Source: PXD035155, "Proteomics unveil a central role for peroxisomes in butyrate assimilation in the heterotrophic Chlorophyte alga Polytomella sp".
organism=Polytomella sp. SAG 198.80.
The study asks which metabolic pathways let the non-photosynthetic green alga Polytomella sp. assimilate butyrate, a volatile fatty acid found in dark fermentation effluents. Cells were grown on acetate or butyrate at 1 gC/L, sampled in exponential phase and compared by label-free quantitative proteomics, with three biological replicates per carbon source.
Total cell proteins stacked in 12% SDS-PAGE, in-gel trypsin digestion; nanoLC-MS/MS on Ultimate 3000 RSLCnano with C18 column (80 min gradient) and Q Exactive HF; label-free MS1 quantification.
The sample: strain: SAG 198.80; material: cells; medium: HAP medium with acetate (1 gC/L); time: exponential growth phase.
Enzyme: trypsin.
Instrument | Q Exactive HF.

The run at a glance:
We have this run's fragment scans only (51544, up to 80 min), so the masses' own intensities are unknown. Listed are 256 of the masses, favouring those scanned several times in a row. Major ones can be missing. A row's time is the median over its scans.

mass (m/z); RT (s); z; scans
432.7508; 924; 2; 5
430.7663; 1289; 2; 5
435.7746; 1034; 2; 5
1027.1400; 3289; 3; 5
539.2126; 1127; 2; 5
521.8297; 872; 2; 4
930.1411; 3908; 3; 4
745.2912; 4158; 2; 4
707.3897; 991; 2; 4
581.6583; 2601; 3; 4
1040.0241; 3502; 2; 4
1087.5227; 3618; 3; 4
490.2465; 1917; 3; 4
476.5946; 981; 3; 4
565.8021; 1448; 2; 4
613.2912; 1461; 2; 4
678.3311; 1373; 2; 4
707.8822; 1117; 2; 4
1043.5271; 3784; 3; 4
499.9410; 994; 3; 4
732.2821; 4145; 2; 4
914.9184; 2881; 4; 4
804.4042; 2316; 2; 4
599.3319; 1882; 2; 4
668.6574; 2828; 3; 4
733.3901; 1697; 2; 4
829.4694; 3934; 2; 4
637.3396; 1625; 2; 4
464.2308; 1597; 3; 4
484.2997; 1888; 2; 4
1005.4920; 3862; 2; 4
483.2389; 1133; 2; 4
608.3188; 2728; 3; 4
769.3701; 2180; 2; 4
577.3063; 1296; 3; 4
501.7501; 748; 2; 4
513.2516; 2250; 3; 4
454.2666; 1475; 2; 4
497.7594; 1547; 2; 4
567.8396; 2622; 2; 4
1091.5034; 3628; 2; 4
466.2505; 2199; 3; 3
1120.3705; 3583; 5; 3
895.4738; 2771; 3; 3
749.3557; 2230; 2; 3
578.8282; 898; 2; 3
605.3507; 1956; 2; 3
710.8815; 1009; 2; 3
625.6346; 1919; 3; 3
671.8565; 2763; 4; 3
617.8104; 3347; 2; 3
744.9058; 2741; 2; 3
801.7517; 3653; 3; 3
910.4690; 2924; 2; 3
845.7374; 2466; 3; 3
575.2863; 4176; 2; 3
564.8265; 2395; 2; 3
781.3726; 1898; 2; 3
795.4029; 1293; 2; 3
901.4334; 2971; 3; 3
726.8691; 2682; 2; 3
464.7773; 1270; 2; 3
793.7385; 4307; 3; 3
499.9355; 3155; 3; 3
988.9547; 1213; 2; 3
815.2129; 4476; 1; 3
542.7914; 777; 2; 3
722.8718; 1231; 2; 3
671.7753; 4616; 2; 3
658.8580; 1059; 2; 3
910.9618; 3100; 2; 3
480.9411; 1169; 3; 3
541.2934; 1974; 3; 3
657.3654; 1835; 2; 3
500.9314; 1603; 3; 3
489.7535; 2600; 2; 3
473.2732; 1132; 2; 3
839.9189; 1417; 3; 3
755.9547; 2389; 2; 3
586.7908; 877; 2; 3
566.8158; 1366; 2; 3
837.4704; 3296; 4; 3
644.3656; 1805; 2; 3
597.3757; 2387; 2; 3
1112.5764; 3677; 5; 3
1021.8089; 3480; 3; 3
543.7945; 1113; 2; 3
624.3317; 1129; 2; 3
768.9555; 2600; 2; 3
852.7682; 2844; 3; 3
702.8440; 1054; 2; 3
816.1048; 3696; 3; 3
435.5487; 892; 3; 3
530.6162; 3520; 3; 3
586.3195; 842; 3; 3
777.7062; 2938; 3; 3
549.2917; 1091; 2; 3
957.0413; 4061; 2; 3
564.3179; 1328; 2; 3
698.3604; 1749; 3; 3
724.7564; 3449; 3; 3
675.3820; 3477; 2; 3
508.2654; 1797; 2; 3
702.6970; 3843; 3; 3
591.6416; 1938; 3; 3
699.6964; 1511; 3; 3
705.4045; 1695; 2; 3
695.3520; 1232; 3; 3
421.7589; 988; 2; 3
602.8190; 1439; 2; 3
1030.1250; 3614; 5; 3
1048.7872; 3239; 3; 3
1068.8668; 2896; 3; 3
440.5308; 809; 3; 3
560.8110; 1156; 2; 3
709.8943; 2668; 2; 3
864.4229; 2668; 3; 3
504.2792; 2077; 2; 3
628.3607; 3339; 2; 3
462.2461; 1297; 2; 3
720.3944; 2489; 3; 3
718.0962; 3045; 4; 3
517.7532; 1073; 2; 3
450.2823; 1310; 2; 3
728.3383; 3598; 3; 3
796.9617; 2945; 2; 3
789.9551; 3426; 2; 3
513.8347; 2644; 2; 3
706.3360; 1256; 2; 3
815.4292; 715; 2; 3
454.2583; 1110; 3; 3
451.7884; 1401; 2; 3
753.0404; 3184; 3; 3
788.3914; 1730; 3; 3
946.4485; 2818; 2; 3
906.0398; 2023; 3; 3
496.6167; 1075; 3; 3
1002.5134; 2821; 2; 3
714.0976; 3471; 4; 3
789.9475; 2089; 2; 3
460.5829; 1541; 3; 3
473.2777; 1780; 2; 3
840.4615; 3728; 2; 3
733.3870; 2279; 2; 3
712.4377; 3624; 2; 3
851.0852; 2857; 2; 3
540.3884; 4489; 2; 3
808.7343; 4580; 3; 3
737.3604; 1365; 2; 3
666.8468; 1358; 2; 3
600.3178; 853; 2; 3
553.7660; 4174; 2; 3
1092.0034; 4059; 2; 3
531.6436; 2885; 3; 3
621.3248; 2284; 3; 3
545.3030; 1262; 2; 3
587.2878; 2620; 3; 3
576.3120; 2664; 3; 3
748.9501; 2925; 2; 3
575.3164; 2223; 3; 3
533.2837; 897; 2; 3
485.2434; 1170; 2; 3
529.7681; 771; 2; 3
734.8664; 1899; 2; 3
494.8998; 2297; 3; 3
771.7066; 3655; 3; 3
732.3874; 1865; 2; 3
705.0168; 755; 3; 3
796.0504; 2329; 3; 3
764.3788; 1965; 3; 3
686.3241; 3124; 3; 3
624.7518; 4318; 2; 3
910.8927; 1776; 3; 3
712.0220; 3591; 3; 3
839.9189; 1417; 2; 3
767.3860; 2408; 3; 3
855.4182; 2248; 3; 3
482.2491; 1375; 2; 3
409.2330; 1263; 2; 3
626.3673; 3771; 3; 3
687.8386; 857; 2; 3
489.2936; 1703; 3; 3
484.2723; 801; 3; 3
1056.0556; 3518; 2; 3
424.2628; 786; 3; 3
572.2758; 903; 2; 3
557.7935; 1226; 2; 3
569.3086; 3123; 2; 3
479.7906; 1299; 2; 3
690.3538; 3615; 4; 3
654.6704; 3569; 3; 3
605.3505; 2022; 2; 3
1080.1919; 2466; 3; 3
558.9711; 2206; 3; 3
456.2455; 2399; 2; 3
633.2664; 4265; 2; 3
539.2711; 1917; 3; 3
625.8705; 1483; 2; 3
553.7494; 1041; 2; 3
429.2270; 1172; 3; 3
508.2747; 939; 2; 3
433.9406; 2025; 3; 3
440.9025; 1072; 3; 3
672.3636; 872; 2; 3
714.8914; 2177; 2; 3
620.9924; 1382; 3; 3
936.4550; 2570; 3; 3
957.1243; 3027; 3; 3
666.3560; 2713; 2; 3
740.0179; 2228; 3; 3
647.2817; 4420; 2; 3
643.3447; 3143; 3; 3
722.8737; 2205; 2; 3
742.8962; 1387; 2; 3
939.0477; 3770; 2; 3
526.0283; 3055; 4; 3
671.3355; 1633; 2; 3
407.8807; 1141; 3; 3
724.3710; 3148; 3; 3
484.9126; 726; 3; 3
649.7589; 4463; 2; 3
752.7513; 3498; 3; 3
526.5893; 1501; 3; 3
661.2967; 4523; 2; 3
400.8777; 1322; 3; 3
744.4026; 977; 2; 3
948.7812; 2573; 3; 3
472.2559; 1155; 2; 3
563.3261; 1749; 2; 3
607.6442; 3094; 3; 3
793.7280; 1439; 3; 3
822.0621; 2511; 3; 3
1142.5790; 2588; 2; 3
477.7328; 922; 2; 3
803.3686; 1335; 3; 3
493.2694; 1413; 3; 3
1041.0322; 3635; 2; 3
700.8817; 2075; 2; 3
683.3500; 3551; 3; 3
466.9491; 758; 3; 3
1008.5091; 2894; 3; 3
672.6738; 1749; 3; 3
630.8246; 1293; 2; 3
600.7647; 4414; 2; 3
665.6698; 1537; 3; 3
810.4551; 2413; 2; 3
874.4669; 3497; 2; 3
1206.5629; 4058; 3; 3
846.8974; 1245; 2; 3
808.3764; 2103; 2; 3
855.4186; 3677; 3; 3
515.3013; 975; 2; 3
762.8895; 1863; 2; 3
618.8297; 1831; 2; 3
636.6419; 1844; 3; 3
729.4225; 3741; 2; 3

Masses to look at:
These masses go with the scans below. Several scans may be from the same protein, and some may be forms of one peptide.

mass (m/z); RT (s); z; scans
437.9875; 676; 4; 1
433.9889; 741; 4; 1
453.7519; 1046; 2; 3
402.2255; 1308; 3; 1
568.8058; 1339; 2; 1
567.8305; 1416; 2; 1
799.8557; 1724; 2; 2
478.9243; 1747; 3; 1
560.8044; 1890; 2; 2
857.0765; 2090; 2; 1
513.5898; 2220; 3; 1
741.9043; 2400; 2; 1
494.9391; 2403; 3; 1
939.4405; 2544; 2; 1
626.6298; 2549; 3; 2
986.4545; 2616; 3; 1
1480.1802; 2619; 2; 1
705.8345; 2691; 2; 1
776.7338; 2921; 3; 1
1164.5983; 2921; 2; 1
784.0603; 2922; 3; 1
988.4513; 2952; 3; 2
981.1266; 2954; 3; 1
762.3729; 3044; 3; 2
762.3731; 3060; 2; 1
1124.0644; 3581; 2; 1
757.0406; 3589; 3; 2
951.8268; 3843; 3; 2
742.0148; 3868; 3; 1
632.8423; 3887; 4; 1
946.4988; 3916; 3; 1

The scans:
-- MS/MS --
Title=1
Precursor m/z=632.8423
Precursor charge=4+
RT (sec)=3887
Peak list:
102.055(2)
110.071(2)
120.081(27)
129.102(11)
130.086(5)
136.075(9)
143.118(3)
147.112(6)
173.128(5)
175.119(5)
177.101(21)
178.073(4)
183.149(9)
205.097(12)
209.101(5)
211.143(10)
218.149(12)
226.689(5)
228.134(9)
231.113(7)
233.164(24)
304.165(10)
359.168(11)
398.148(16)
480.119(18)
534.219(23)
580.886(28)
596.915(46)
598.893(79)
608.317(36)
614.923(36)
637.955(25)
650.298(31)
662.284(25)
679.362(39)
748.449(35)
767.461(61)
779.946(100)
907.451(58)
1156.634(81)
Matched peaks: 120.08 -> imm. F, 129.10 -> y1-H2O, 130.09 -> y1-NH3, 136.08 -> imm. Y, 147.11 -> y1, 177.10 -> a2, 205.10 -> b2, 218.15 -> y2, 304.17 -> b3, 779.95 -> y14(2+), 907.45 -> y8
Sequences that fit:
  GFVQFIYDPIKTVIDLAM[+15.9949]KDAK - 0.90

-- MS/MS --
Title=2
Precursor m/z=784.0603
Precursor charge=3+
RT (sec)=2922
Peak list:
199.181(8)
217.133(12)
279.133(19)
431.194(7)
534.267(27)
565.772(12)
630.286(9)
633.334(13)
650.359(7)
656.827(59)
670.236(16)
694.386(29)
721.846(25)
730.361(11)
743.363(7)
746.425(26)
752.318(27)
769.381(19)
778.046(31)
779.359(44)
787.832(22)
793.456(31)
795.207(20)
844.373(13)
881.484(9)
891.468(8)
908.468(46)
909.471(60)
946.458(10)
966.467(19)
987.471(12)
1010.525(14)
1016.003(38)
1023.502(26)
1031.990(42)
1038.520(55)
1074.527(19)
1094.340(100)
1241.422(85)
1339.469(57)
Matched peaks: 534.27 -> b4, 633.33 -> b5, 656.83 -> y12(2+), 694.39 -> y6, 721.85 -> b12(2+), 746.43 -> b6, 778.05 -> precursor-H2O(3+), 779.36 -> b13(2+), 793.46 -> y7, 881.48 -> a7, 891.47 -> b7-H2O, 908.47 -> y8, 909.47 -> b7, 966.47 -> y17(2+), 987.47 -> b17-H2O(2+), 1010.53 -> a8, 1016.00 -> y18(2+), 1031.99 -> b18(2+), 1038.52 -> b8
Sequences that fit:
  YRVDVLYEGPLDDVYATAIR, carrying a sodium ion in place of a proton (+21.982 Da) at an undetermined site - 0.90

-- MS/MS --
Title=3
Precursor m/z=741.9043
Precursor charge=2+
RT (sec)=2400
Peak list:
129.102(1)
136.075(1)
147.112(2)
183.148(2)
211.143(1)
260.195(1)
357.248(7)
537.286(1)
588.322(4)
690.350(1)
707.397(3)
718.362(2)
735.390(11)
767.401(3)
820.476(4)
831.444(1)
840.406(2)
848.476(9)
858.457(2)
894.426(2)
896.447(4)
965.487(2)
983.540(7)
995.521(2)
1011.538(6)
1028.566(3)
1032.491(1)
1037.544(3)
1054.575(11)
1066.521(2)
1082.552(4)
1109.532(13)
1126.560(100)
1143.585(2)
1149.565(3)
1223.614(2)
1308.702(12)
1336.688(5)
Matched peaks: 129.10 -> y1-H2O, 136.08 -> imm. Y, 147.11 -> y1, 183.15 -> int(PI-CO), 211.14 -> int(PI), 260.20 -> y2, 357.25 -> y3, 588.32 -> b5, 707.40 -> a6, 718.36 -> b6-NH3, 735.39 -> b6, 820.48 -> a7, 831.44 -> b7-NH3, 848.48 -> b7, 983.54 -> a8, 1011.54 -> b8, 1109.53 -> b9-NH3, 1126.56 -> b9, 1223.61 -> b10, 1308.70 -> y11-H2O, 1336.69 -> b11
Sequences that fit:
  RGFVQFIYDPIK - 0.99

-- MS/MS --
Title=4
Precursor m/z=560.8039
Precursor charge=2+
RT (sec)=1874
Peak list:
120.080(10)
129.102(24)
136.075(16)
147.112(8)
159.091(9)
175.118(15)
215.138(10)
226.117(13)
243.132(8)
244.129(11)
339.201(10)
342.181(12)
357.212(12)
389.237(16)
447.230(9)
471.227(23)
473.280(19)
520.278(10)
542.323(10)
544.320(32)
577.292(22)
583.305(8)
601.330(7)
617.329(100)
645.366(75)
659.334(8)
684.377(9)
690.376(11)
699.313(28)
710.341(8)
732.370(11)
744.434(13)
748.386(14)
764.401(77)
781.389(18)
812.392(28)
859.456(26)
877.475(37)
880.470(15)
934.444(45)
Matched peaks: 120.08 -> imm. F, 129.10 -> y1-H2O, 147.11 -> y1, 226.12 -> b2-H2O, 244.13 -> b2, 339.20 -> b3-H2O, 342.18 -> int(PML), 357.21 -> b3, 389.24 -> y3, 471.23 -> int(PMLE), 520.28 -> y4, 601.33 -> b5, 617.33 -> y5, 732.37 -> b6, 764.40 -> y6, 877.48 -> y7
Sequences that fit:
  DKLFPMLEK - 0.99

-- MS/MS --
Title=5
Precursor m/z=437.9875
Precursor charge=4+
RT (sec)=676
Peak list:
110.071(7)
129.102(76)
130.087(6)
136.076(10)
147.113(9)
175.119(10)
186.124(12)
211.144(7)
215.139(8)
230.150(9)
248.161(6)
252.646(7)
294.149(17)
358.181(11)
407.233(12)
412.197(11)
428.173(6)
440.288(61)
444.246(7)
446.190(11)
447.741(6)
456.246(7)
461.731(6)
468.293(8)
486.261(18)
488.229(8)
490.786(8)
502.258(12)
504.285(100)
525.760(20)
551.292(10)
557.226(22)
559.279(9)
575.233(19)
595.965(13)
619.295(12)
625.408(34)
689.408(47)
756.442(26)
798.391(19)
Matched peaks: 129.10 -> y1-H2O, 130.09 -> y1-NH3, 147.11 -> y1, 230.15 -> y2-CH4SO, 252.65 -> y4(2+), 294.15 -> y2, 358.18 -> int(PLM[+15.9949]), 407.23 -> y3, 440.29 -> y4-CH4SO, 444.25 -> b4, 446.19 -> int(KSDD), 456.25 -> b8-H2O(2+), 504.29 -> y4, 625.41 -> y6-CH4SO, 689.41 -> y6, 756.44 -> y7-CH4SO
Sequences that fit:
  LKSDDKELMGKPLM[+15.9949]K - 0.99

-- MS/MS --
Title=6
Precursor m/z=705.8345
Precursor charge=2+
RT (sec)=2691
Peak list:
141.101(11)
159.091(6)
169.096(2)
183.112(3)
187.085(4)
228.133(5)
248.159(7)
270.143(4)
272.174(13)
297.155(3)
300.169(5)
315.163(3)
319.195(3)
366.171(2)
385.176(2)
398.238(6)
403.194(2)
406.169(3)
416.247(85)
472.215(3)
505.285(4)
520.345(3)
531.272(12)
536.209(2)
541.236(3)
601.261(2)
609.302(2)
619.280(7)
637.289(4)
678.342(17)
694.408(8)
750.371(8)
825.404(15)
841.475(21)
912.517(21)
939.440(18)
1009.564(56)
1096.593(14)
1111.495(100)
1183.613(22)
Matched peaks: 141.10 -> int(PA-CO), 159.09 -> imm. W, 169.10 -> int(PA), 248.16 -> y2, 270.14 -> int(PAT), 272.17 -> a2, 300.17 -> b2, 319.20 -> y3, 398.24 -> y4-H2O, 416.25 -> y4, 472.22 -> b4, 531.27 -> y5, 678.34 -> y6, 825.40 -> y7, 939.44 -> y8, 1111.50 -> y10
Sequences that fit:
  LWGDNFFDPATK - 0.99

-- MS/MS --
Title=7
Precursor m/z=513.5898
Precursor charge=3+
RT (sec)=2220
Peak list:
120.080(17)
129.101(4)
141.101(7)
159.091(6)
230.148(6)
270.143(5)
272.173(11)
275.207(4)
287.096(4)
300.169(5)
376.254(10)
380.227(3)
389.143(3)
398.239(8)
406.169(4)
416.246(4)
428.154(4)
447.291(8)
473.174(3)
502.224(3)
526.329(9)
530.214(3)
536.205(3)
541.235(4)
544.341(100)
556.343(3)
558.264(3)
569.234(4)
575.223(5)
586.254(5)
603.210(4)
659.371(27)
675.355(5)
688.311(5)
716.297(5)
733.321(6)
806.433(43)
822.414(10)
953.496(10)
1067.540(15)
Against scan 6, the neutral mass is about 128.09 Da heavier. The peaks in common include scan 6's b2. Moved by the same mass: that scan's y2 to 376.25 (y3 here), y3 to 447.29 (y4 here), y4 to 544.34 (y5 here), y5 to 659.37 (y6 here), y6 to 806.43 (y7 here).
Matched peaks: 120.08 -> imm. F, 129.10 -> y1-H2O, 159.09 -> imm. W, 230.15 -> int(TK), 270.14 -> int(PAT), 272.17 -> a2, 275.21 -> y2, 287.10 -> int(GDN), 300.17 -> b2, 376.25 -> y3, 398.24 -> int(PATK), 447.29 -> y4, 473.17 -> int(WGDN), 526.33 -> y5-H2O, 544.34 -> y5, 558.26 -> a5, 569.23 -> b5-NH3, 586.25 -> b5, 659.37 -> y6, 688.31 -> b12-NH3(2+), 716.30 -> b6-NH3, 733.32 -> b6, 806.43 -> y7, 953.50 -> y8, 1067.54 -> y9
Sequences that fit:
  LWGDNFFDPATKK - 0.99

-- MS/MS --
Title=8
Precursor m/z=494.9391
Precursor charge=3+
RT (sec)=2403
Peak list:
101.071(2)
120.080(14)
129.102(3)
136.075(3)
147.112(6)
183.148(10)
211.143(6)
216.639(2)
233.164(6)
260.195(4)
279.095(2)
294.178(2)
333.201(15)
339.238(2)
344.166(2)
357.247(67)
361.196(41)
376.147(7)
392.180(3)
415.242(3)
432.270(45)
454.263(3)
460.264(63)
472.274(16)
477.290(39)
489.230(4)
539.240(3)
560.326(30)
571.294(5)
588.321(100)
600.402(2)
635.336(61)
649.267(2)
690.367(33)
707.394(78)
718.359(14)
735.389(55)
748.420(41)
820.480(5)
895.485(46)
The same neutral mass as scan 3, at another charge and at about the same time. The peaks in common include that scan's b5, b6, y1, y2 and y3.
Matched peaks: 101.07 -> imm. Q, 120.08 -> imm. F, 129.10 -> y1-H2O, 136.08 -> imm. Y, 147.11 -> y1, 183.15 -> int(PI-CO), 211.14 -> int(PI), 260.20 -> y2, 279.10 -> int(YD), 333.20 -> a3, 339.24 -> y3-H2O, 344.17 -> b3-NH3, 357.25 -> y3, 361.20 -> b3, 376.15 -> int(YDP), 392.18 -> int(IYD), 432.27 -> a4, 454.26 -> y4-H2O, 460.26 -> b4, 472.27 -> y4, 489.23 -> int(IYDP), 560.33 -> a5, 571.29 -> b5-NH3, 588.32 -> b5, 635.34 -> y5, 707.39 -> a6, 718.36 -> b6-NH3, 735.39 -> b6, 748.42 -> y6, 895.49 -> y7
Sequences that fit:
  RGFVQFIYDPIK - 0.99

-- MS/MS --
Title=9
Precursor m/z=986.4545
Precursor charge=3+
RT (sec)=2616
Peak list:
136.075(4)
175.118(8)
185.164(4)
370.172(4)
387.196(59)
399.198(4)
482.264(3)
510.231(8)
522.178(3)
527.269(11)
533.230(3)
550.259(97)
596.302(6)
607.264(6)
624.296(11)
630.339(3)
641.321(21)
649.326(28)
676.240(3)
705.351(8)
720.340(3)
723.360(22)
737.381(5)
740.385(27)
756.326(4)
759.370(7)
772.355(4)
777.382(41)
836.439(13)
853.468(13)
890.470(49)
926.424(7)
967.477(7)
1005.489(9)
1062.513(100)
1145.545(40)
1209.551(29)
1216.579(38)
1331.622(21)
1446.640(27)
Matched peaks: 136.08 -> imm. Y, 175.12 -> y1, 185.16 -> a2, 370.17 -> y3-NH3, 387.20 -> y3, 399.20 -> int(NANV), 522.18 -> int(YQDD), 533.23 -> y4-NH3, 550.26 -> y4, 624.30 -> b6-NH3, 641.32 -> b6, 649.33 -> y5, 723.36 -> b7-NH3, 740.39 -> b7, 759.37 -> y6-H2O, 777.38 -> y6, 836.44 -> b8-NH3, 853.47 -> b8, 890.47 -> y7, 967.48 -> b9-NH3, 1005.49 -> y8, 1062.51 -> y9, 1145.55 -> y10-CH4SO, 1209.55 -> y10, 1331.62 -> y12-CH4SO, 1446.64 -> y13-CH4SO
Sequences that fit:
  VIENANVIMATYQDDAM[+15.9949]GDIQVYPDR - 0.90

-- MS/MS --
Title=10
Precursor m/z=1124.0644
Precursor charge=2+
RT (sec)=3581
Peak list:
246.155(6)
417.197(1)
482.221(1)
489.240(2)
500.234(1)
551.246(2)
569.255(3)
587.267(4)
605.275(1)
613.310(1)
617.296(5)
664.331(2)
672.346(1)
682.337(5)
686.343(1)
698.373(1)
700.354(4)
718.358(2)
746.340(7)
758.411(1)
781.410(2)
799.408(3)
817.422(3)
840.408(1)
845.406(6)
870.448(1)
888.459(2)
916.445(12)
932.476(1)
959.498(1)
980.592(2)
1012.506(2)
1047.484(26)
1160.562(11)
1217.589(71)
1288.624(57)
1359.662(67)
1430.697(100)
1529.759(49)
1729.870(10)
Matched peaks: 246.16 -> y2, 417.20 -> int(LTDS), 489.24 -> y5, 500.23 -> b5-H2O, 587.27 -> b6-H2O, 605.28 -> b6, 617.30 -> y6, 700.35 -> b7-H2O, 718.36 -> b7, 746.34 -> y7, 799.41 -> b8-H2O, 817.42 -> b8, 845.41 -> y8, 870.45 -> b9-H2O, 888.46 -> b9, 916.45 -> y9, 959.50 -> b10, 1047.48 -> y10, 1160.56 -> y11, 1217.59 -> y12, 1288.62 -> y13, 1359.66 -> y14, 1430.70 -> y15, 1529.76 -> y16, 1729.87 -> y18
Sequences that fit:
  STLTDSLVAAAGIMAVEQAGDAR - 0.98

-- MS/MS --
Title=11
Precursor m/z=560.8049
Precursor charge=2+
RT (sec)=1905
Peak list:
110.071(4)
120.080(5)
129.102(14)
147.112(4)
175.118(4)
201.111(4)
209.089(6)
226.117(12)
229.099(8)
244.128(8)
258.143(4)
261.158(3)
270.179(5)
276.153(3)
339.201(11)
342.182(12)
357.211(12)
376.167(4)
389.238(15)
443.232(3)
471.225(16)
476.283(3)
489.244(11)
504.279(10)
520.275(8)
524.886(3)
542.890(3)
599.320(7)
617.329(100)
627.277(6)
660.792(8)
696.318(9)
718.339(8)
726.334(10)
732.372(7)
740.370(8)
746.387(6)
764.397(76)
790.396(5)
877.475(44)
Same precursor as scan 4. Shared peaks include scan 4's b3, b6, y1, y3, y4, y5, y6 and y7.
Matched peaks: 120.08 -> imm. F, 129.10 -> y1-H2O, 147.11 -> y1, 226.12 -> b2-H2O, 229.10 -> int(PM), 244.13 -> b2, 258.14 -> y2-H2O, 261.16 -> int(LF), 276.15 -> y2, 339.20 -> b3-H2O, 342.18 -> int(PML), 357.21 -> b3, 376.17 -> int(FPM), 389.24 -> y3, 471.23 -> int(PMLE), 476.28 -> a4, 504.28 -> b4, 520.28 -> y4, 599.32 -> y5-H2O, 617.33 -> y5, 732.37 -> b6, 746.39 -> y6-H2O, 764.40 -> y6, 877.48 -> y7
Sequences that fit:
  DKLFPMLEK - 0.99

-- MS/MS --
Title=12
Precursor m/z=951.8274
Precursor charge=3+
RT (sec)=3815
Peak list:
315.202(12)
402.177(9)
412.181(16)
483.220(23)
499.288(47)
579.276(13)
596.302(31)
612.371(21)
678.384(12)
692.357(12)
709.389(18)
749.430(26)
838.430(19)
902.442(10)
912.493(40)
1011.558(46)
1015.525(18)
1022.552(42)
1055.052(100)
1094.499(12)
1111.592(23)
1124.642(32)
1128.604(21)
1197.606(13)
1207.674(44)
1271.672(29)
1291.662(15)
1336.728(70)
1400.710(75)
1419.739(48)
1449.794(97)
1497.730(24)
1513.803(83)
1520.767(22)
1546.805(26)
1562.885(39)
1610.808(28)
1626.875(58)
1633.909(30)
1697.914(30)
Matched peaks: 315.20 -> y3, 402.18 -> int(QSW), 412.18 -> int(PANE), 483.22 -> int(PANEA), 499.29 -> y5, 596.30 -> int(PANEAL), 612.37 -> y6, 692.36 -> y12-NH3(2+), 749.43 -> y7, 912.49 -> y8, 1011.56 -> y9, 1055.05 -> y19(2+), 1111.59 -> y20(2+), 1124.64 -> y10, 1207.67 -> y11-CH4SO, 1271.67 -> y11, 1336.73 -> y12-CH4SO, 1400.71 -> y12, 1513.80 -> y13, 1562.89 -> y14-CH4SO, 1626.88 -> y14, 1697.91 -> y15
Sequences that fit:
  VMQSWLPANEALLEM[+15.9949]IVYHLPSPAK - 0.99

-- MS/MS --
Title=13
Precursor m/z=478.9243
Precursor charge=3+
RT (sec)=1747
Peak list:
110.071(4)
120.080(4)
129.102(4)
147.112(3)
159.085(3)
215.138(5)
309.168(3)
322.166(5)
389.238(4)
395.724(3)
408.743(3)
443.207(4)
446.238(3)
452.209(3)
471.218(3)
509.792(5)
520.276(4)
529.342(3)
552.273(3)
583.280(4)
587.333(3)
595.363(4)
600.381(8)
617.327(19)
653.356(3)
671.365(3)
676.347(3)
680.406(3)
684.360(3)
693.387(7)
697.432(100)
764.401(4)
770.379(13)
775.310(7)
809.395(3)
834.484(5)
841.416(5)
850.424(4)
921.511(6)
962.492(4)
Compared with scan 11, this peptide measures about 314.16 Da heavier. Shared peaks include that scan's y1, y3, y4, y5 and y6. Shifted by that mass: that scan's b3 to 671.37 (b6 here).
Matched peaks: 120.08 -> imm. F, 129.10 -> y1-H2O, 147.11 -> y1, 309.17 -> y5(2+), 389.24 -> y3, 520.28 -> y4, 617.33 -> y5, 653.36 -> b6-H2O, 671.37 -> b6, 764.40 -> y6
Sequences that fit:
  DAKDKLFPMLEK - 0.90
Likely interfering peptide: ELGLPSHPAGLLAR/3 at m/z 477.61, with 529.34 -> y5, 600.38 -> y6, 697.43 -> y7, 834.48 -> y8

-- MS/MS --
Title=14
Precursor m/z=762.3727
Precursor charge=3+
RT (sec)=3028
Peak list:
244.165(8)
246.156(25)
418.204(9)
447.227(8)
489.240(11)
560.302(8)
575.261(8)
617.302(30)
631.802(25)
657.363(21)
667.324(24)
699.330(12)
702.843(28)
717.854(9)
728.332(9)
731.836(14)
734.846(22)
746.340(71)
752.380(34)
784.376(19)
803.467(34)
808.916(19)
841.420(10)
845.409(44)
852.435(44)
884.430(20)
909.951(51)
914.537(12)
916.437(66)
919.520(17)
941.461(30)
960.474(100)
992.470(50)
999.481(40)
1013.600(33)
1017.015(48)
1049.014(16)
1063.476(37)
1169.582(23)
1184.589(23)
Matched peaks: none
Sequences that fit: no confident match

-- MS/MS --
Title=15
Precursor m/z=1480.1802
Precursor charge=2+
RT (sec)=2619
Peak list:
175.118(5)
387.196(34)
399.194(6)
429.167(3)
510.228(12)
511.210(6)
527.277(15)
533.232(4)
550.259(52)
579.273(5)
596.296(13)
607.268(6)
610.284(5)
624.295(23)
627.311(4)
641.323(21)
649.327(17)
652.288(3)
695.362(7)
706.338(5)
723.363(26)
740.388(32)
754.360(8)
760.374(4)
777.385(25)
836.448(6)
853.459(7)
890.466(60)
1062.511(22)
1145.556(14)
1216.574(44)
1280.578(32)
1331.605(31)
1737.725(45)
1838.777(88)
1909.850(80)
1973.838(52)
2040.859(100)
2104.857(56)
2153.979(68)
Matched peaks: 175.12 -> y1, 387.20 -> y3, 399.19 -> int(NANV), 429.17 -> int(ENAN), 527.28 -> b5, 533.23 -> y4-NH3, 550.26 -> y4, 624.30 -> b6-NH3, 641.32 -> b6, 649.33 -> y5, 723.36 -> b7-NH3, 740.39 -> b7, 777.39 -> y6, 836.45 -> b8-NH3, 853.46 -> b8, 890.47 -> y7, 1062.51 -> y9, 1145.56 -> y10-CH4SO, 1280.58 -> y11, 1331.61 -> y12-CH4SO, 1909.85 -> y17-CH4SO, 1973.84 -> y17, 2104.86 -> y18, 2153.98 -> y19-CH4SO
Sequences that fit:
  VIENANVIMATYQDDAM[+15.9949]GDIQVYPDR at M+2 - 0.99

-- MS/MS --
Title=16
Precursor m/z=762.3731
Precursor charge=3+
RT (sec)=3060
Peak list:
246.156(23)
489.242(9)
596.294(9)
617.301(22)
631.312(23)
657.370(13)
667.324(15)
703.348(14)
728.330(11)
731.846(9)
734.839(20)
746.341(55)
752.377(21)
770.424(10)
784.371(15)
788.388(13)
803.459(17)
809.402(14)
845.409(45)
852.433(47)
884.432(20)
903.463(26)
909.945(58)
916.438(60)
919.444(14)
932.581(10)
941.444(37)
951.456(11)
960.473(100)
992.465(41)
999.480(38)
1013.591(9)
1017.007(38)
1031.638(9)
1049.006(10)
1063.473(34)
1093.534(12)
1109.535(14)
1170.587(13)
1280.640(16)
Matched peaks: none
Sequences that fit: none found

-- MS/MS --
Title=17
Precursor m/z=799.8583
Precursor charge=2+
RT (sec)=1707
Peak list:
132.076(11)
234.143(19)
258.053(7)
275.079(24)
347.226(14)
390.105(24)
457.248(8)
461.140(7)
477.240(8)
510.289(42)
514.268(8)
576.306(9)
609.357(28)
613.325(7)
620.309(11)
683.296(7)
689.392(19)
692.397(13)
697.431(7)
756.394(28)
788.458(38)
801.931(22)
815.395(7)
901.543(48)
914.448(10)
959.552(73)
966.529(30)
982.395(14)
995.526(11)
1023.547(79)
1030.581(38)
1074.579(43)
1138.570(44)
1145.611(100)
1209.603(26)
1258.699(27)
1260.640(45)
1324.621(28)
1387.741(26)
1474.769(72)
Matched peaks: 234.14 -> y2, 258.05 -> b2-NH3, 275.08 -> b2, 347.23 -> y3, 390.11 -> b3, 457.25 -> int(PLM[+15.9949]V), 461.14 -> b4, 510.29 -> y4, 609.36 -> y5, 620.31 -> int(PLM[+15.9949]VY), 692.40 -> y6-CH4SO, 756.39 -> y6, 959.55 -> y9-CH4SO, 966.53 -> y8, 1023.55 -> y9, 1074.58 -> y10-CH4SO, 1138.57 -> y10, 1145.61 -> y11-CH4SO, 1209.60 -> y11, 1260.64 -> y12-CH4SO
Sequences that fit:
  NC[+57.0215]DADGPLM[+15.9949]VYISK - 0.99

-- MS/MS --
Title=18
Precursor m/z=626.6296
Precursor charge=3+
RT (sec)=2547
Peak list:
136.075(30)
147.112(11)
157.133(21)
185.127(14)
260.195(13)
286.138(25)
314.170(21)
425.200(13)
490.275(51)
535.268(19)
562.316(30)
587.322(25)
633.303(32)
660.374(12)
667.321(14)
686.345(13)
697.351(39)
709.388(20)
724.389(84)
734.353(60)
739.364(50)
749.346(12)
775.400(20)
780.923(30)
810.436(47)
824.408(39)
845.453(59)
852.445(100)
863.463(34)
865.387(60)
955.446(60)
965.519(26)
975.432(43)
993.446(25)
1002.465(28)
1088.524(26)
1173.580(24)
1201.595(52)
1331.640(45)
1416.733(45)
Matched peaks: 136.08 -> imm. Y, 147.11 -> y1, 260.20 -> y2, 633.30 -> y5, 734.35 -> y6, 865.39 -> y7, 975.43 -> y8-H2O, 993.45 -> y8
Sequences that fit:
  STGISLYYQMTEEDLK - 0.90

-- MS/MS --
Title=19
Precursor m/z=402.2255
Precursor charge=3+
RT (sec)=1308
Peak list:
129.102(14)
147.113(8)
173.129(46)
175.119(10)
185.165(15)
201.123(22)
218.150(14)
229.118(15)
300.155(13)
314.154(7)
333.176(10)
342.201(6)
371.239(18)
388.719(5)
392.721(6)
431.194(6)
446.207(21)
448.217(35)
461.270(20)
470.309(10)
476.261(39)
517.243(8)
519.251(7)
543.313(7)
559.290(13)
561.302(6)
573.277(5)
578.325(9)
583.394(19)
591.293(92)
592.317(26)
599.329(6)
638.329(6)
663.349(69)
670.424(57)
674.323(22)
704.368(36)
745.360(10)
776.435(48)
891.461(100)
Matched peaks: 129.10 -> y1-H2O, 147.11 -> y1, 173.13 -> a2, 201.12 -> b2, 218.15 -> y2, 229.12 -> int(ID), 300.16 -> int(DLA), 333.18 -> y3, 342.20 -> int(IDL), 388.72 -> y7(2+), 431.19 -> int(DLAM), 446.21 -> int(AMKD), 461.27 -> y4, 592.32 -> y5, 663.35 -> y6, 776.44 -> y7, 891.46 -> y8
Sequences that fit:
  TVIDLAMKDAK - 0.99
Likely interfering peptide: MSLVPVR/2 at m/z 401.24, with 175.12 -> y1, 371.24 -> y3, 470.31 -> y4, 583.39 -> y5, 670.42 -> y6

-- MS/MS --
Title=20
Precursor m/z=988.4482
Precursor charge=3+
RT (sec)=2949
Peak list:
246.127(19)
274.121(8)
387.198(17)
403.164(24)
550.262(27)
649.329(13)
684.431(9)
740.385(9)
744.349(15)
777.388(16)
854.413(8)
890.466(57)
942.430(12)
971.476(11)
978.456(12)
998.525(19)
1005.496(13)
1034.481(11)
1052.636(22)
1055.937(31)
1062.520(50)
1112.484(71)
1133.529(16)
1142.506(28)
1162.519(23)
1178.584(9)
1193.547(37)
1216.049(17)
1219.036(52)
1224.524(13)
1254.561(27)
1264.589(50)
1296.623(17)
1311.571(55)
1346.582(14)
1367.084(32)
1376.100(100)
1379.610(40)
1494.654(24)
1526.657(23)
Matched peaks: none
Sequences that fit: no reliable match

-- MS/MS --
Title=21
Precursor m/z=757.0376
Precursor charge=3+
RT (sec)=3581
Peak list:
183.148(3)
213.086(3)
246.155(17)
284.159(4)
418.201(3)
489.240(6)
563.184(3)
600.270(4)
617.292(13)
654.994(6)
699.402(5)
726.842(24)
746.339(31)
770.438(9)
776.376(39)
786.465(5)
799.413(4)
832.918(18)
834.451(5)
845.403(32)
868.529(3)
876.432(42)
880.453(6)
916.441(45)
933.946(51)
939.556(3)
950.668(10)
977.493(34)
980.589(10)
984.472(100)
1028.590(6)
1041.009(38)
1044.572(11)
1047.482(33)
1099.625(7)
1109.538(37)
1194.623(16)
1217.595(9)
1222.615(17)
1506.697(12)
Matched peaks: none
Sequences that fit: unknown

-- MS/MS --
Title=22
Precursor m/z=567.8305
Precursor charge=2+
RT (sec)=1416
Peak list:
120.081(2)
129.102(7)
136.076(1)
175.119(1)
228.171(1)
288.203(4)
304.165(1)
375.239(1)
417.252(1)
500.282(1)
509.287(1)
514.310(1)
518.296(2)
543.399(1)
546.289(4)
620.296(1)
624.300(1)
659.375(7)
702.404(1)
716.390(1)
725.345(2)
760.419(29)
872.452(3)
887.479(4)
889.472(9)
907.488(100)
Matched peaks: 120.08 -> imm. F, 175.12 -> y1, 228.17 -> b2, 288.20 -> y2, 375.24 -> b3, 509.29 -> y8-H2O(2+), 518.30 -> y8(2+), 546.29 -> y4, 659.38 -> y5, 760.42 -> y6, 889.47 -> y7-H2O, 907.49 -> y7
Sequences that fit:
  VKFTIEEIR - 0.99

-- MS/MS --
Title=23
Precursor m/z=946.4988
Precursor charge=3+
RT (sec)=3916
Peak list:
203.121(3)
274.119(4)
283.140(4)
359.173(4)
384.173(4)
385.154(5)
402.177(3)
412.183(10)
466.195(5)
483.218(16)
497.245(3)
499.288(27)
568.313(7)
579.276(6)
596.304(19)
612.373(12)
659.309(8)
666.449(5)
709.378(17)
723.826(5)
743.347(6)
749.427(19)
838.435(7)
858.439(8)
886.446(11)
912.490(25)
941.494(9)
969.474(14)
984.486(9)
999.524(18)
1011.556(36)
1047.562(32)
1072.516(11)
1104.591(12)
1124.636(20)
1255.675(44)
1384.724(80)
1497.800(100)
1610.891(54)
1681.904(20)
Compared with scan 12, the neutral mass is about 15.99 Da lighter. Shared peaks include scan 12's y5, y6, y7, y8, y9 and y10. Shifted by that mass: scan 12's y11 to 1255.68, y12 to 1384.72, y13 to 1497.80, y14 to 1610.89, y15 to 1681.90.
Matched peaks: 203.12 -> a2, 274.12 -> int(SW), 283.14 -> int(PAN), 359.17 -> b3, 402.18 -> int(QSW), 412.18 -> int(PANE), 483.22 -> int(PANEA), 499.29 -> y5, 596.30 -> int(PANEAL), 612.37 -> y6, 749.43 -> y7, 912.49 -> y8, 1011.56 -> y9, 1124.64 -> y10, 1255.68 -> y11, 1384.72 -> y12, 1497.80 -> y13, 1610.89 -> y14, 1681.90 -> y15
Sequences that fit:
  VMQSWLPANEALLEMIVYHLPSPAK - 0.99

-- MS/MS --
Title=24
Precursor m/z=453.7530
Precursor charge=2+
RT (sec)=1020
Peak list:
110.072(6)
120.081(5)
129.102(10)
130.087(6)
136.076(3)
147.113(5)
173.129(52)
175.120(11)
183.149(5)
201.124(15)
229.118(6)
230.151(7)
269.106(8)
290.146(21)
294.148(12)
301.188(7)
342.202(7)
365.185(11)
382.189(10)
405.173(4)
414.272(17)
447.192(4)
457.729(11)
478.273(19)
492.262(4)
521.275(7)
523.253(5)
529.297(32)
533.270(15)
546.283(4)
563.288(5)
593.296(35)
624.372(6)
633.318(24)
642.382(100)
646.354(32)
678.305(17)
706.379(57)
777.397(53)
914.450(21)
Compared with scan 19, this peptide measures about 298.16 Da lighter. The peaks in common include scan 19's b2 and y1. Shifted by that mass: that scan's y5 to 294.15 (y2 here), y6 to 365.19 (y3 here), y7 to 478.27 (y4 here), y8 to 593.30 (y5 here).
Matched peaks: 129.10 -> y1-H2O, 130.09 -> y1-NH3, 147.11 -> y1, 173.13 -> a2, 201.12 -> b2, 230.15 -> y2-CH4SO, 294.15 -> y2, 301.19 -> y3-CH4SO, 342.20 -> int(IDL), 365.19 -> y3, 414.27 -> y4-CH4SO, 447.19 -> int(DLAM[+15.9949]), 478.27 -> y4, 529.30 -> y5-CH4SO, 593.30 -> y5, 642.38 -> y6-CH4SO, 706.38 -> y6
Sequences that fit:
  TVIDLAM[+15.9949]K - 0.99

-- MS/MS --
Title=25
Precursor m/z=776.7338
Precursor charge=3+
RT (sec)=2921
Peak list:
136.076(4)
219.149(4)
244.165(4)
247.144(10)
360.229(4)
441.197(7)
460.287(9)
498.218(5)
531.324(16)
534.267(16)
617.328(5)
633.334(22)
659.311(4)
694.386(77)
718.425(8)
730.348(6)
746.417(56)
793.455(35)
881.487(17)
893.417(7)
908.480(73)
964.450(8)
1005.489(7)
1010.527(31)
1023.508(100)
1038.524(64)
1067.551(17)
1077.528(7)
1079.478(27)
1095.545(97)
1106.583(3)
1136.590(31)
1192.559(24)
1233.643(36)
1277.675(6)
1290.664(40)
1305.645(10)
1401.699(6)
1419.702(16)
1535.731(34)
Against scan 2, the neutral mass is about 21.98 Da lighter. Shared peaks include scan 2's b4, b5, b6, b8, y6, y7 and y8.
Matched peaks: 136.08 -> imm. Y, 441.20 -> int(PLDD), 460.29 -> y4, 531.32 -> y5, 534.27 -> b4, 617.33 -> y11(2+), 633.33 -> b5, 694.39 -> y6, 718.43 -> a6, 746.42 -> b6, 793.46 -> y7, 908.48 -> y8, 1005.49 -> y9-H2O, 1010.53 -> a8, 1023.51 -> y9, 1038.52 -> b8, 1067.55 -> a9, 1095.55 -> b9, 1136.59 -> y10, 1233.64 -> y11, 1290.66 -> y12, 1401.70 -> y13-H2O, 1419.70 -> y13, 1535.73 -> b13
Sequences that fit:
  YRVDVLYEGPLDDVYATAIR - 0.99

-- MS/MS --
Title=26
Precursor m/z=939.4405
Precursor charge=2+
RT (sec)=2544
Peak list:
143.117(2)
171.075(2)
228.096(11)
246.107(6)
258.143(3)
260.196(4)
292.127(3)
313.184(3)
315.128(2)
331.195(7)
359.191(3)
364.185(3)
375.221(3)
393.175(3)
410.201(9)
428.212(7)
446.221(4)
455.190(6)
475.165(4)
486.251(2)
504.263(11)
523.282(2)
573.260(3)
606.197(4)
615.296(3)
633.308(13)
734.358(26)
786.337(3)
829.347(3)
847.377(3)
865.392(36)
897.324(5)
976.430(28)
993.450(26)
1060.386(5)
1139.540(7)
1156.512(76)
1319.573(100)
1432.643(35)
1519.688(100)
The same neutral mass as scan 18, at another charge and at about the same time. Shared peaks include scan 18's y2, y5, y6, y7 and y8.
Matched peaks: 171.08 -> b2-H2O, 228.10 -> b3-H2O, 246.11 -> b3, 258.14 -> int(GIS), 260.20 -> y2, 292.13 -> int(YQ), 331.20 -> a4, 359.19 -> b4, 364.19 -> int(SLY), 375.22 -> y3, 428.21 -> b5-H2O, 446.22 -> b5, 455.19 -> int(YYQ), 475.17 -> int(TEED), 486.25 -> y4-H2O, 504.26 -> y4, 615.30 -> y5-H2O, 633.31 -> y5, 734.36 -> y6, 847.38 -> y7-H2O, 865.39 -> y7, 976.43 -> y8-NH3, 993.45 -> y8, 1156.51 -> y9, 1319.57 -> y10, 1519.69 -> y12
Sequences that fit:
  STGISLYYQMTEEDLK - 0.99

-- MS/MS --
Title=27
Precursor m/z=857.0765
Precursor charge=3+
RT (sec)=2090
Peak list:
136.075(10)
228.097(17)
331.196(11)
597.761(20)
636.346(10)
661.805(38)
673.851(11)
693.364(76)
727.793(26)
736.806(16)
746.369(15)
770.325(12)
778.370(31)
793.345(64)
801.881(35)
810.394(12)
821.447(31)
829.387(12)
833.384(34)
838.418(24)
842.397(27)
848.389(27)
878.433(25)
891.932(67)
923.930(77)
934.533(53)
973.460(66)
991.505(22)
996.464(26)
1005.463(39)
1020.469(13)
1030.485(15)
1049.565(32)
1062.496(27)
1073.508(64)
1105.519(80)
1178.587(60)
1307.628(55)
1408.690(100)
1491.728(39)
Matched peaks: 136.08 -> imm. Y, 228.10 -> b3-H2O, 636.35 -> y5, 693.36 -> y6, 746.37 -> y13-CH4SO(2+), 778.37 -> y13(2+), 810.39 -> y14-CH4SO(2+), 821.45 -> y7, 833.38 -> y14-H2O(2+), 842.40 -> y14(2+), 891.93 -> y15-CH4SO(2+), 923.93 -> y15(2+), 934.53 -> y8, 973.46 -> y16-CH4SO(2+), 996.46 -> b9-NH3, 1005.46 -> y16(2+), 1049.57 -> y9, 1105.52 -> y18(2+), 1408.69 -> y12, 1491.73 -> y13-CH4SO
Sequences that fit:
  STGISLYYQM[+15.9949]TEEDLKGFKGER at M+1 - 0.99

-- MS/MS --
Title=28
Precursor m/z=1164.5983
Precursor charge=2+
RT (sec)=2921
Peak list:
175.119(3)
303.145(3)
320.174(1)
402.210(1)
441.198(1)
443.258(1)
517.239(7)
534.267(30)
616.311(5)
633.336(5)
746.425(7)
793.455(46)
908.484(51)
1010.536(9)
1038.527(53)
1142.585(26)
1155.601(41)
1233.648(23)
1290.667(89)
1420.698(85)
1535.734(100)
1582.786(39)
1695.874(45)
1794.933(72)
Same neutral mass as scan 25, at another charge and at about the same time. Recurring here: scan 25's b5, b6, b8, b13, y7, y8, y11 and y12.
Matched peaks: 175.12 -> y1, 303.15 -> b2-NH3, 320.17 -> b2, 402.21 -> b3-NH3, 441.20 -> int(PLDD), 443.26 -> y4-NH3, 517.24 -> b4-NH3, 534.27 -> b4, 616.31 -> b5-NH3, 633.34 -> b5, 746.43 -> b6, 793.46 -> y7, 908.48 -> y8, 1010.54 -> a8, 1038.53 -> b8, 1155.60 -> precursor-H2O(2+), 1233.65 -> y11, 1290.67 -> y12, 1420.70 -> b12, 1535.73 -> b13, 1582.79 -> y14, 1695.87 -> y15, 1794.93 -> y16
Sequences that fit:
  YRVDVLYEGPLDDVYATAIR - 0.90

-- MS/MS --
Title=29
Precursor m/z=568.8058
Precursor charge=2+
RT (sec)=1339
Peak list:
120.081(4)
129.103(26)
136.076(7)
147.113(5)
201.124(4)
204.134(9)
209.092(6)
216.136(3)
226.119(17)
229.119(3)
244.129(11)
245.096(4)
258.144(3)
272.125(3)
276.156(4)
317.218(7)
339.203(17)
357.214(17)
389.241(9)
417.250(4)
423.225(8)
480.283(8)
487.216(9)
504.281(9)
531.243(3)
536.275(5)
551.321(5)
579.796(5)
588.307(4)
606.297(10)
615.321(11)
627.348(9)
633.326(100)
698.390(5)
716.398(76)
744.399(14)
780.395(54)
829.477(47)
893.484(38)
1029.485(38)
Against scan 11, this peptide measures about 16.00 Da heavier. The peaks in common include scan 11's b2, b3, b4, y1, y2 and y3. Shifted by that mass: that scan's y4 to 536.28, y5 to 633.33, y6 to 780.40, y7 to 893.48.
Matched peaks: 120.08 -> imm. F, 129.10 -> y1-H2O, 147.11 -> y1, 216.14 -> a2, 226.12 -> b2-H2O, 244.13 -> b2, 245.10 -> int(PM[+15.9949]), 258.14 -> y2-H2O, 276.16 -> y2, 339.20 -> b3-H2O, 357.21 -> b3, 389.24 -> y3, 504.28 -> b4, 536.28 -> y4, 615.32 -> y5-H2O, 633.33 -> y5, 716.40 -> y6-CH4SO, 780.40 -> y6, 829.48 -> y7-CH4SO, 893.48 -> y7
Sequences that fit:
  DKLFPM[+15.9949]LEK - 0.99

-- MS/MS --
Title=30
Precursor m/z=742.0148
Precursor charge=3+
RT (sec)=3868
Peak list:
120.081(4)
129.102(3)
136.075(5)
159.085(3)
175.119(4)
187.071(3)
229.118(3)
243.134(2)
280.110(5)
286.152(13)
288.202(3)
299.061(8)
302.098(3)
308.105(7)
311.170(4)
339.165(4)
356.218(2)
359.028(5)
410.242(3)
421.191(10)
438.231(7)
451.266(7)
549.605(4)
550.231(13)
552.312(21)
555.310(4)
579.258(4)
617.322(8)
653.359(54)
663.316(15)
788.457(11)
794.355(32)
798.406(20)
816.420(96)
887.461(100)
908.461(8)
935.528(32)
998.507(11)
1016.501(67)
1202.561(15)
Matched peaks: 120.08 -> imm. F, 136.08 -> imm. Y, 175.12 -> y1, 187.07 -> int(GE), 229.12 -> int(LD), 243.13 -> int(LE), 280.11 -> a2, 288.20 -> y2, 302.10 -> int(DGE), 308.11 -> b2, 356.22 -> int(LEL), 421.19 -> b3, 451.27 -> y3, 550.23 -> b4, 552.31 -> y4, 653.36 -> y5, 663.32 -> b5, 794.36 -> b6, 798.41 -> y6-H2O, 816.42 -> y6, 887.46 -> y7, 1016.50 -> y8, 1202.56 -> y10
Sequences that fit:
  C[+57.0215]FLELMLDGEEAYTTYLR - 0.99

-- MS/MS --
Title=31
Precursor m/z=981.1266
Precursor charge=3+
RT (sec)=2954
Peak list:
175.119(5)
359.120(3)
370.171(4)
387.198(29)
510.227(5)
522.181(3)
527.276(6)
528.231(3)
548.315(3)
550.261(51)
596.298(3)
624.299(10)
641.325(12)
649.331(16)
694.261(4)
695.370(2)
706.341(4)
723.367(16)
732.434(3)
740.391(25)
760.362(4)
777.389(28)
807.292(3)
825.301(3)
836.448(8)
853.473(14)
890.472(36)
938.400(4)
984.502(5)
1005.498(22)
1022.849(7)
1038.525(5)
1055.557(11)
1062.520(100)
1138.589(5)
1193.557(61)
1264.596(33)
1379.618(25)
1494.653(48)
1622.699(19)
Relative to scan 9, this peptide measures about 15.98 Da lighter. Recurring here: that scan's y1, y3, y4, y5, y6, y7, y8 and y9. Moved by the same mass: scan 9's y10 to 1193.56.
Matched peaks: 175.12 -> y1, 359.12 -> int(QDD), 370.17 -> y3-NH3, 387.20 -> y3, 522.18 -> int(YQDD), 527.28 -> b5, 550.26 -> y4, 624.30 -> b6-NH3, 641.33 -> b6, 649.33 -> y5, 723.37 -> b7-NH3, 740.39 -> b7, 760.36 -> y6-NH3, 777.39 -> y6, 836.45 -> b8-NH3, 853.47 -> b8, 890.47 -> y7, 984.50 -> b9, 1005.50 -> y8, 1038.53 -> b10-NH3, 1055.56 -> b10, 1062.52 -> y9, 1138.59 -> b11-H2O, 1193.56 -> y10, 1264.60 -> y11, 1379.62 -> y12, 1494.65 -> y13, 1622.70 -> y14
Sequences that fit:
  VIENANVIMATYQDDAMGDIQVYPDR - 0.99

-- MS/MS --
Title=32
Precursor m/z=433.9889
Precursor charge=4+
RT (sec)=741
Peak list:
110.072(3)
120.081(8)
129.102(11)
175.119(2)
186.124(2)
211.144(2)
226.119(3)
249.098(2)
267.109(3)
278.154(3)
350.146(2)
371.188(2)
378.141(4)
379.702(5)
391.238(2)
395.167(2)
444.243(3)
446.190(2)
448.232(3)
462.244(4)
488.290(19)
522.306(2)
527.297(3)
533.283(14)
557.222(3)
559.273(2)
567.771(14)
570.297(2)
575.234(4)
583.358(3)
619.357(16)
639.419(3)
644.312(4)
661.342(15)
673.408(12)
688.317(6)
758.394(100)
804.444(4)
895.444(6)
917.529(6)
Relative to scan 5, this peptide measures about 15.99 Da lighter. Recurring here: scan 5's b4. Moved by the same mass: that scan's y2 to 278.15, y3 to 391.24, y4 to 488.29, y6 to 673.41.
Matched peaks: 129.10 -> y1-H2O, 278.15 -> y2, 391.24 -> y3, 444.24 -> b4, 488.29 -> y4, 559.27 -> b5, 673.41 -> y6, 804.44 -> y7, 917.53 -> y8
Sequences that fit:
  LKSDDKELMGKPLMK - 0.99

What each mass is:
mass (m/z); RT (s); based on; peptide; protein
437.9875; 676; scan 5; LKSDDKELMGKPLM[+15.9949]K; Elongation factor Tu, chloroplastic (A0A6U0UDS7)
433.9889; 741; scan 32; LKSDDKELMGKPLMK; Elongation factor Tu, chloroplastic (A0A6U0UDS7)
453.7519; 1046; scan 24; TVIDLAM[+15.9949]K; Elongation factor Tu, chloroplastic (A0A6U0UDS7)
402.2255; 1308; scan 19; TVIDLAMKDAK; Elongation factor Tu, chloroplastic (A0A6U0UDS7)
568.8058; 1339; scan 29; DKLFPM[+15.9949]LEK; Elongation factor Tu, chloroplastic (A0A6U0UDS7)
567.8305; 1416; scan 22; VKFTIEEIR; Elongation factor Tu, chloroplastic (A0A6U0UDS7)
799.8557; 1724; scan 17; NC[+57.0215]DADGPLM[+15.9949]VYISK; Elongation factor Tu, chloroplastic (A0A6U0UDS7)
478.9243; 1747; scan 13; DAKDKLFPMLEK; Elongation factor Tu, chloroplastic (A0A6U0UDS7)
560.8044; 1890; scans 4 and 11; DKLFPMLEK; Elongation factor Tu, chloroplastic (A0A6U0UDS7)
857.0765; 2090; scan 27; STGISLYYQM[+15.9949]TEEDLKGFKGER at M+1; Elongation factor Tu, chloroplastic (A0A6U0UDS7)
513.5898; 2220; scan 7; LWGDNFFDPATKK; Elongation factor Tu, chloroplastic (A0A6U0UDS7)
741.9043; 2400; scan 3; RGFVQFIYDPIK; Elongation factor Tu, chloroplastic (A0A6U0UDS7)
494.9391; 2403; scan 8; RGFVQFIYDPIK; Elongation factor Tu, chloroplastic (A0A6U0UDS7)
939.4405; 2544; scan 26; STGISLYYQMTEEDLK; Elongation factor Tu, chloroplastic (A0A6U0UDS7)
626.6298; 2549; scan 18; STGISLYYQMTEEDLK; Elongation factor Tu, chloroplastic (A0A6U0UDS7)
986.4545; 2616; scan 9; VIENANVIMATYQDDAM[+15.9949]GDIQVYPDR; Elongation factor Tu, chloroplastic (A0A6U0UDS7)
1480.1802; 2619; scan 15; VIENANVIMATYQDDAM[+15.9949]GDIQVYPDR at M+2; Elongation factor Tu, chloroplastic (A0A6U0UDS7)
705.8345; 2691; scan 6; LWGDNFFDPATK; Elongation factor Tu, chloroplastic (A0A6U0UDS7)
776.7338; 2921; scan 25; YRVDVLYEGPLDDVYATAIR; Elongation factor Tu, chloroplastic (A0A6U0UDS7)
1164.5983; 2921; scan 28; YRVDVLYEGPLDDVYATAIR; Elongation factor Tu, chloroplastic (A0A6U0UDS7)
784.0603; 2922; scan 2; YRVDVLYEGPLDDVYATAIR with a sodium ion in place of a proton (+21.982 Da) (unlocalised); Elongation factor Tu, chloroplastic (A0A6U0UDS7)
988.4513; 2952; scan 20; unassigned; -
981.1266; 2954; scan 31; VIENANVIMATYQDDAMGDIQVYPDR; Elongation factor Tu, chloroplastic (A0A6U0UDS7)
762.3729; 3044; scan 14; unassigned; -
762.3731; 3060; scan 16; unassigned; -
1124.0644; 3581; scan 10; STLTDSLVAAAGIMAVEQAGDAR; Elongation factor Tu, chloroplastic (A0A6U0UDS7)
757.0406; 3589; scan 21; unassigned; -
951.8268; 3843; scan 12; VMQSWLPANEALLEM[+15.9949]IVYHLPSPAK; Elongation factor Tu, chloroplastic (A0A6U0UDS7)
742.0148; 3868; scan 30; C[+57.0215]FLELMLDGEEAYTTYLR; Elongation factor Tu, chloroplastic (A0A6U0UDS7)
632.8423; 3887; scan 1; GFVQFIYDPIKTVIDLAM[+15.9949]KDAK; Elongation factor Tu, chloroplastic (A0A6U0UDS7)
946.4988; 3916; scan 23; VMQSWLPANEALLEMIVYHLPSPAK; Elongation factor Tu, chloroplastic (A0A6U0UDS7)

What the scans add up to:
- Scans 1, 2, 3, 4, 5, 6, 7, 8, 9, 10, 11, 12, 13, 15, 17, 18, 19, 22, 23, 24, 25, 26, 27, 28, 29, 30, 31 and 32: 18 peptides of Elongation factor Tu, chloroplastic (PPAR00522_LOCUS3207, A0A6U0UDS7, Polytomella parva). These scans cover residues 2-10, 33-55, 72-93, 163-206, 244-256, 269-300, 307-321, 323-347 and 351-384 of its 845 residues.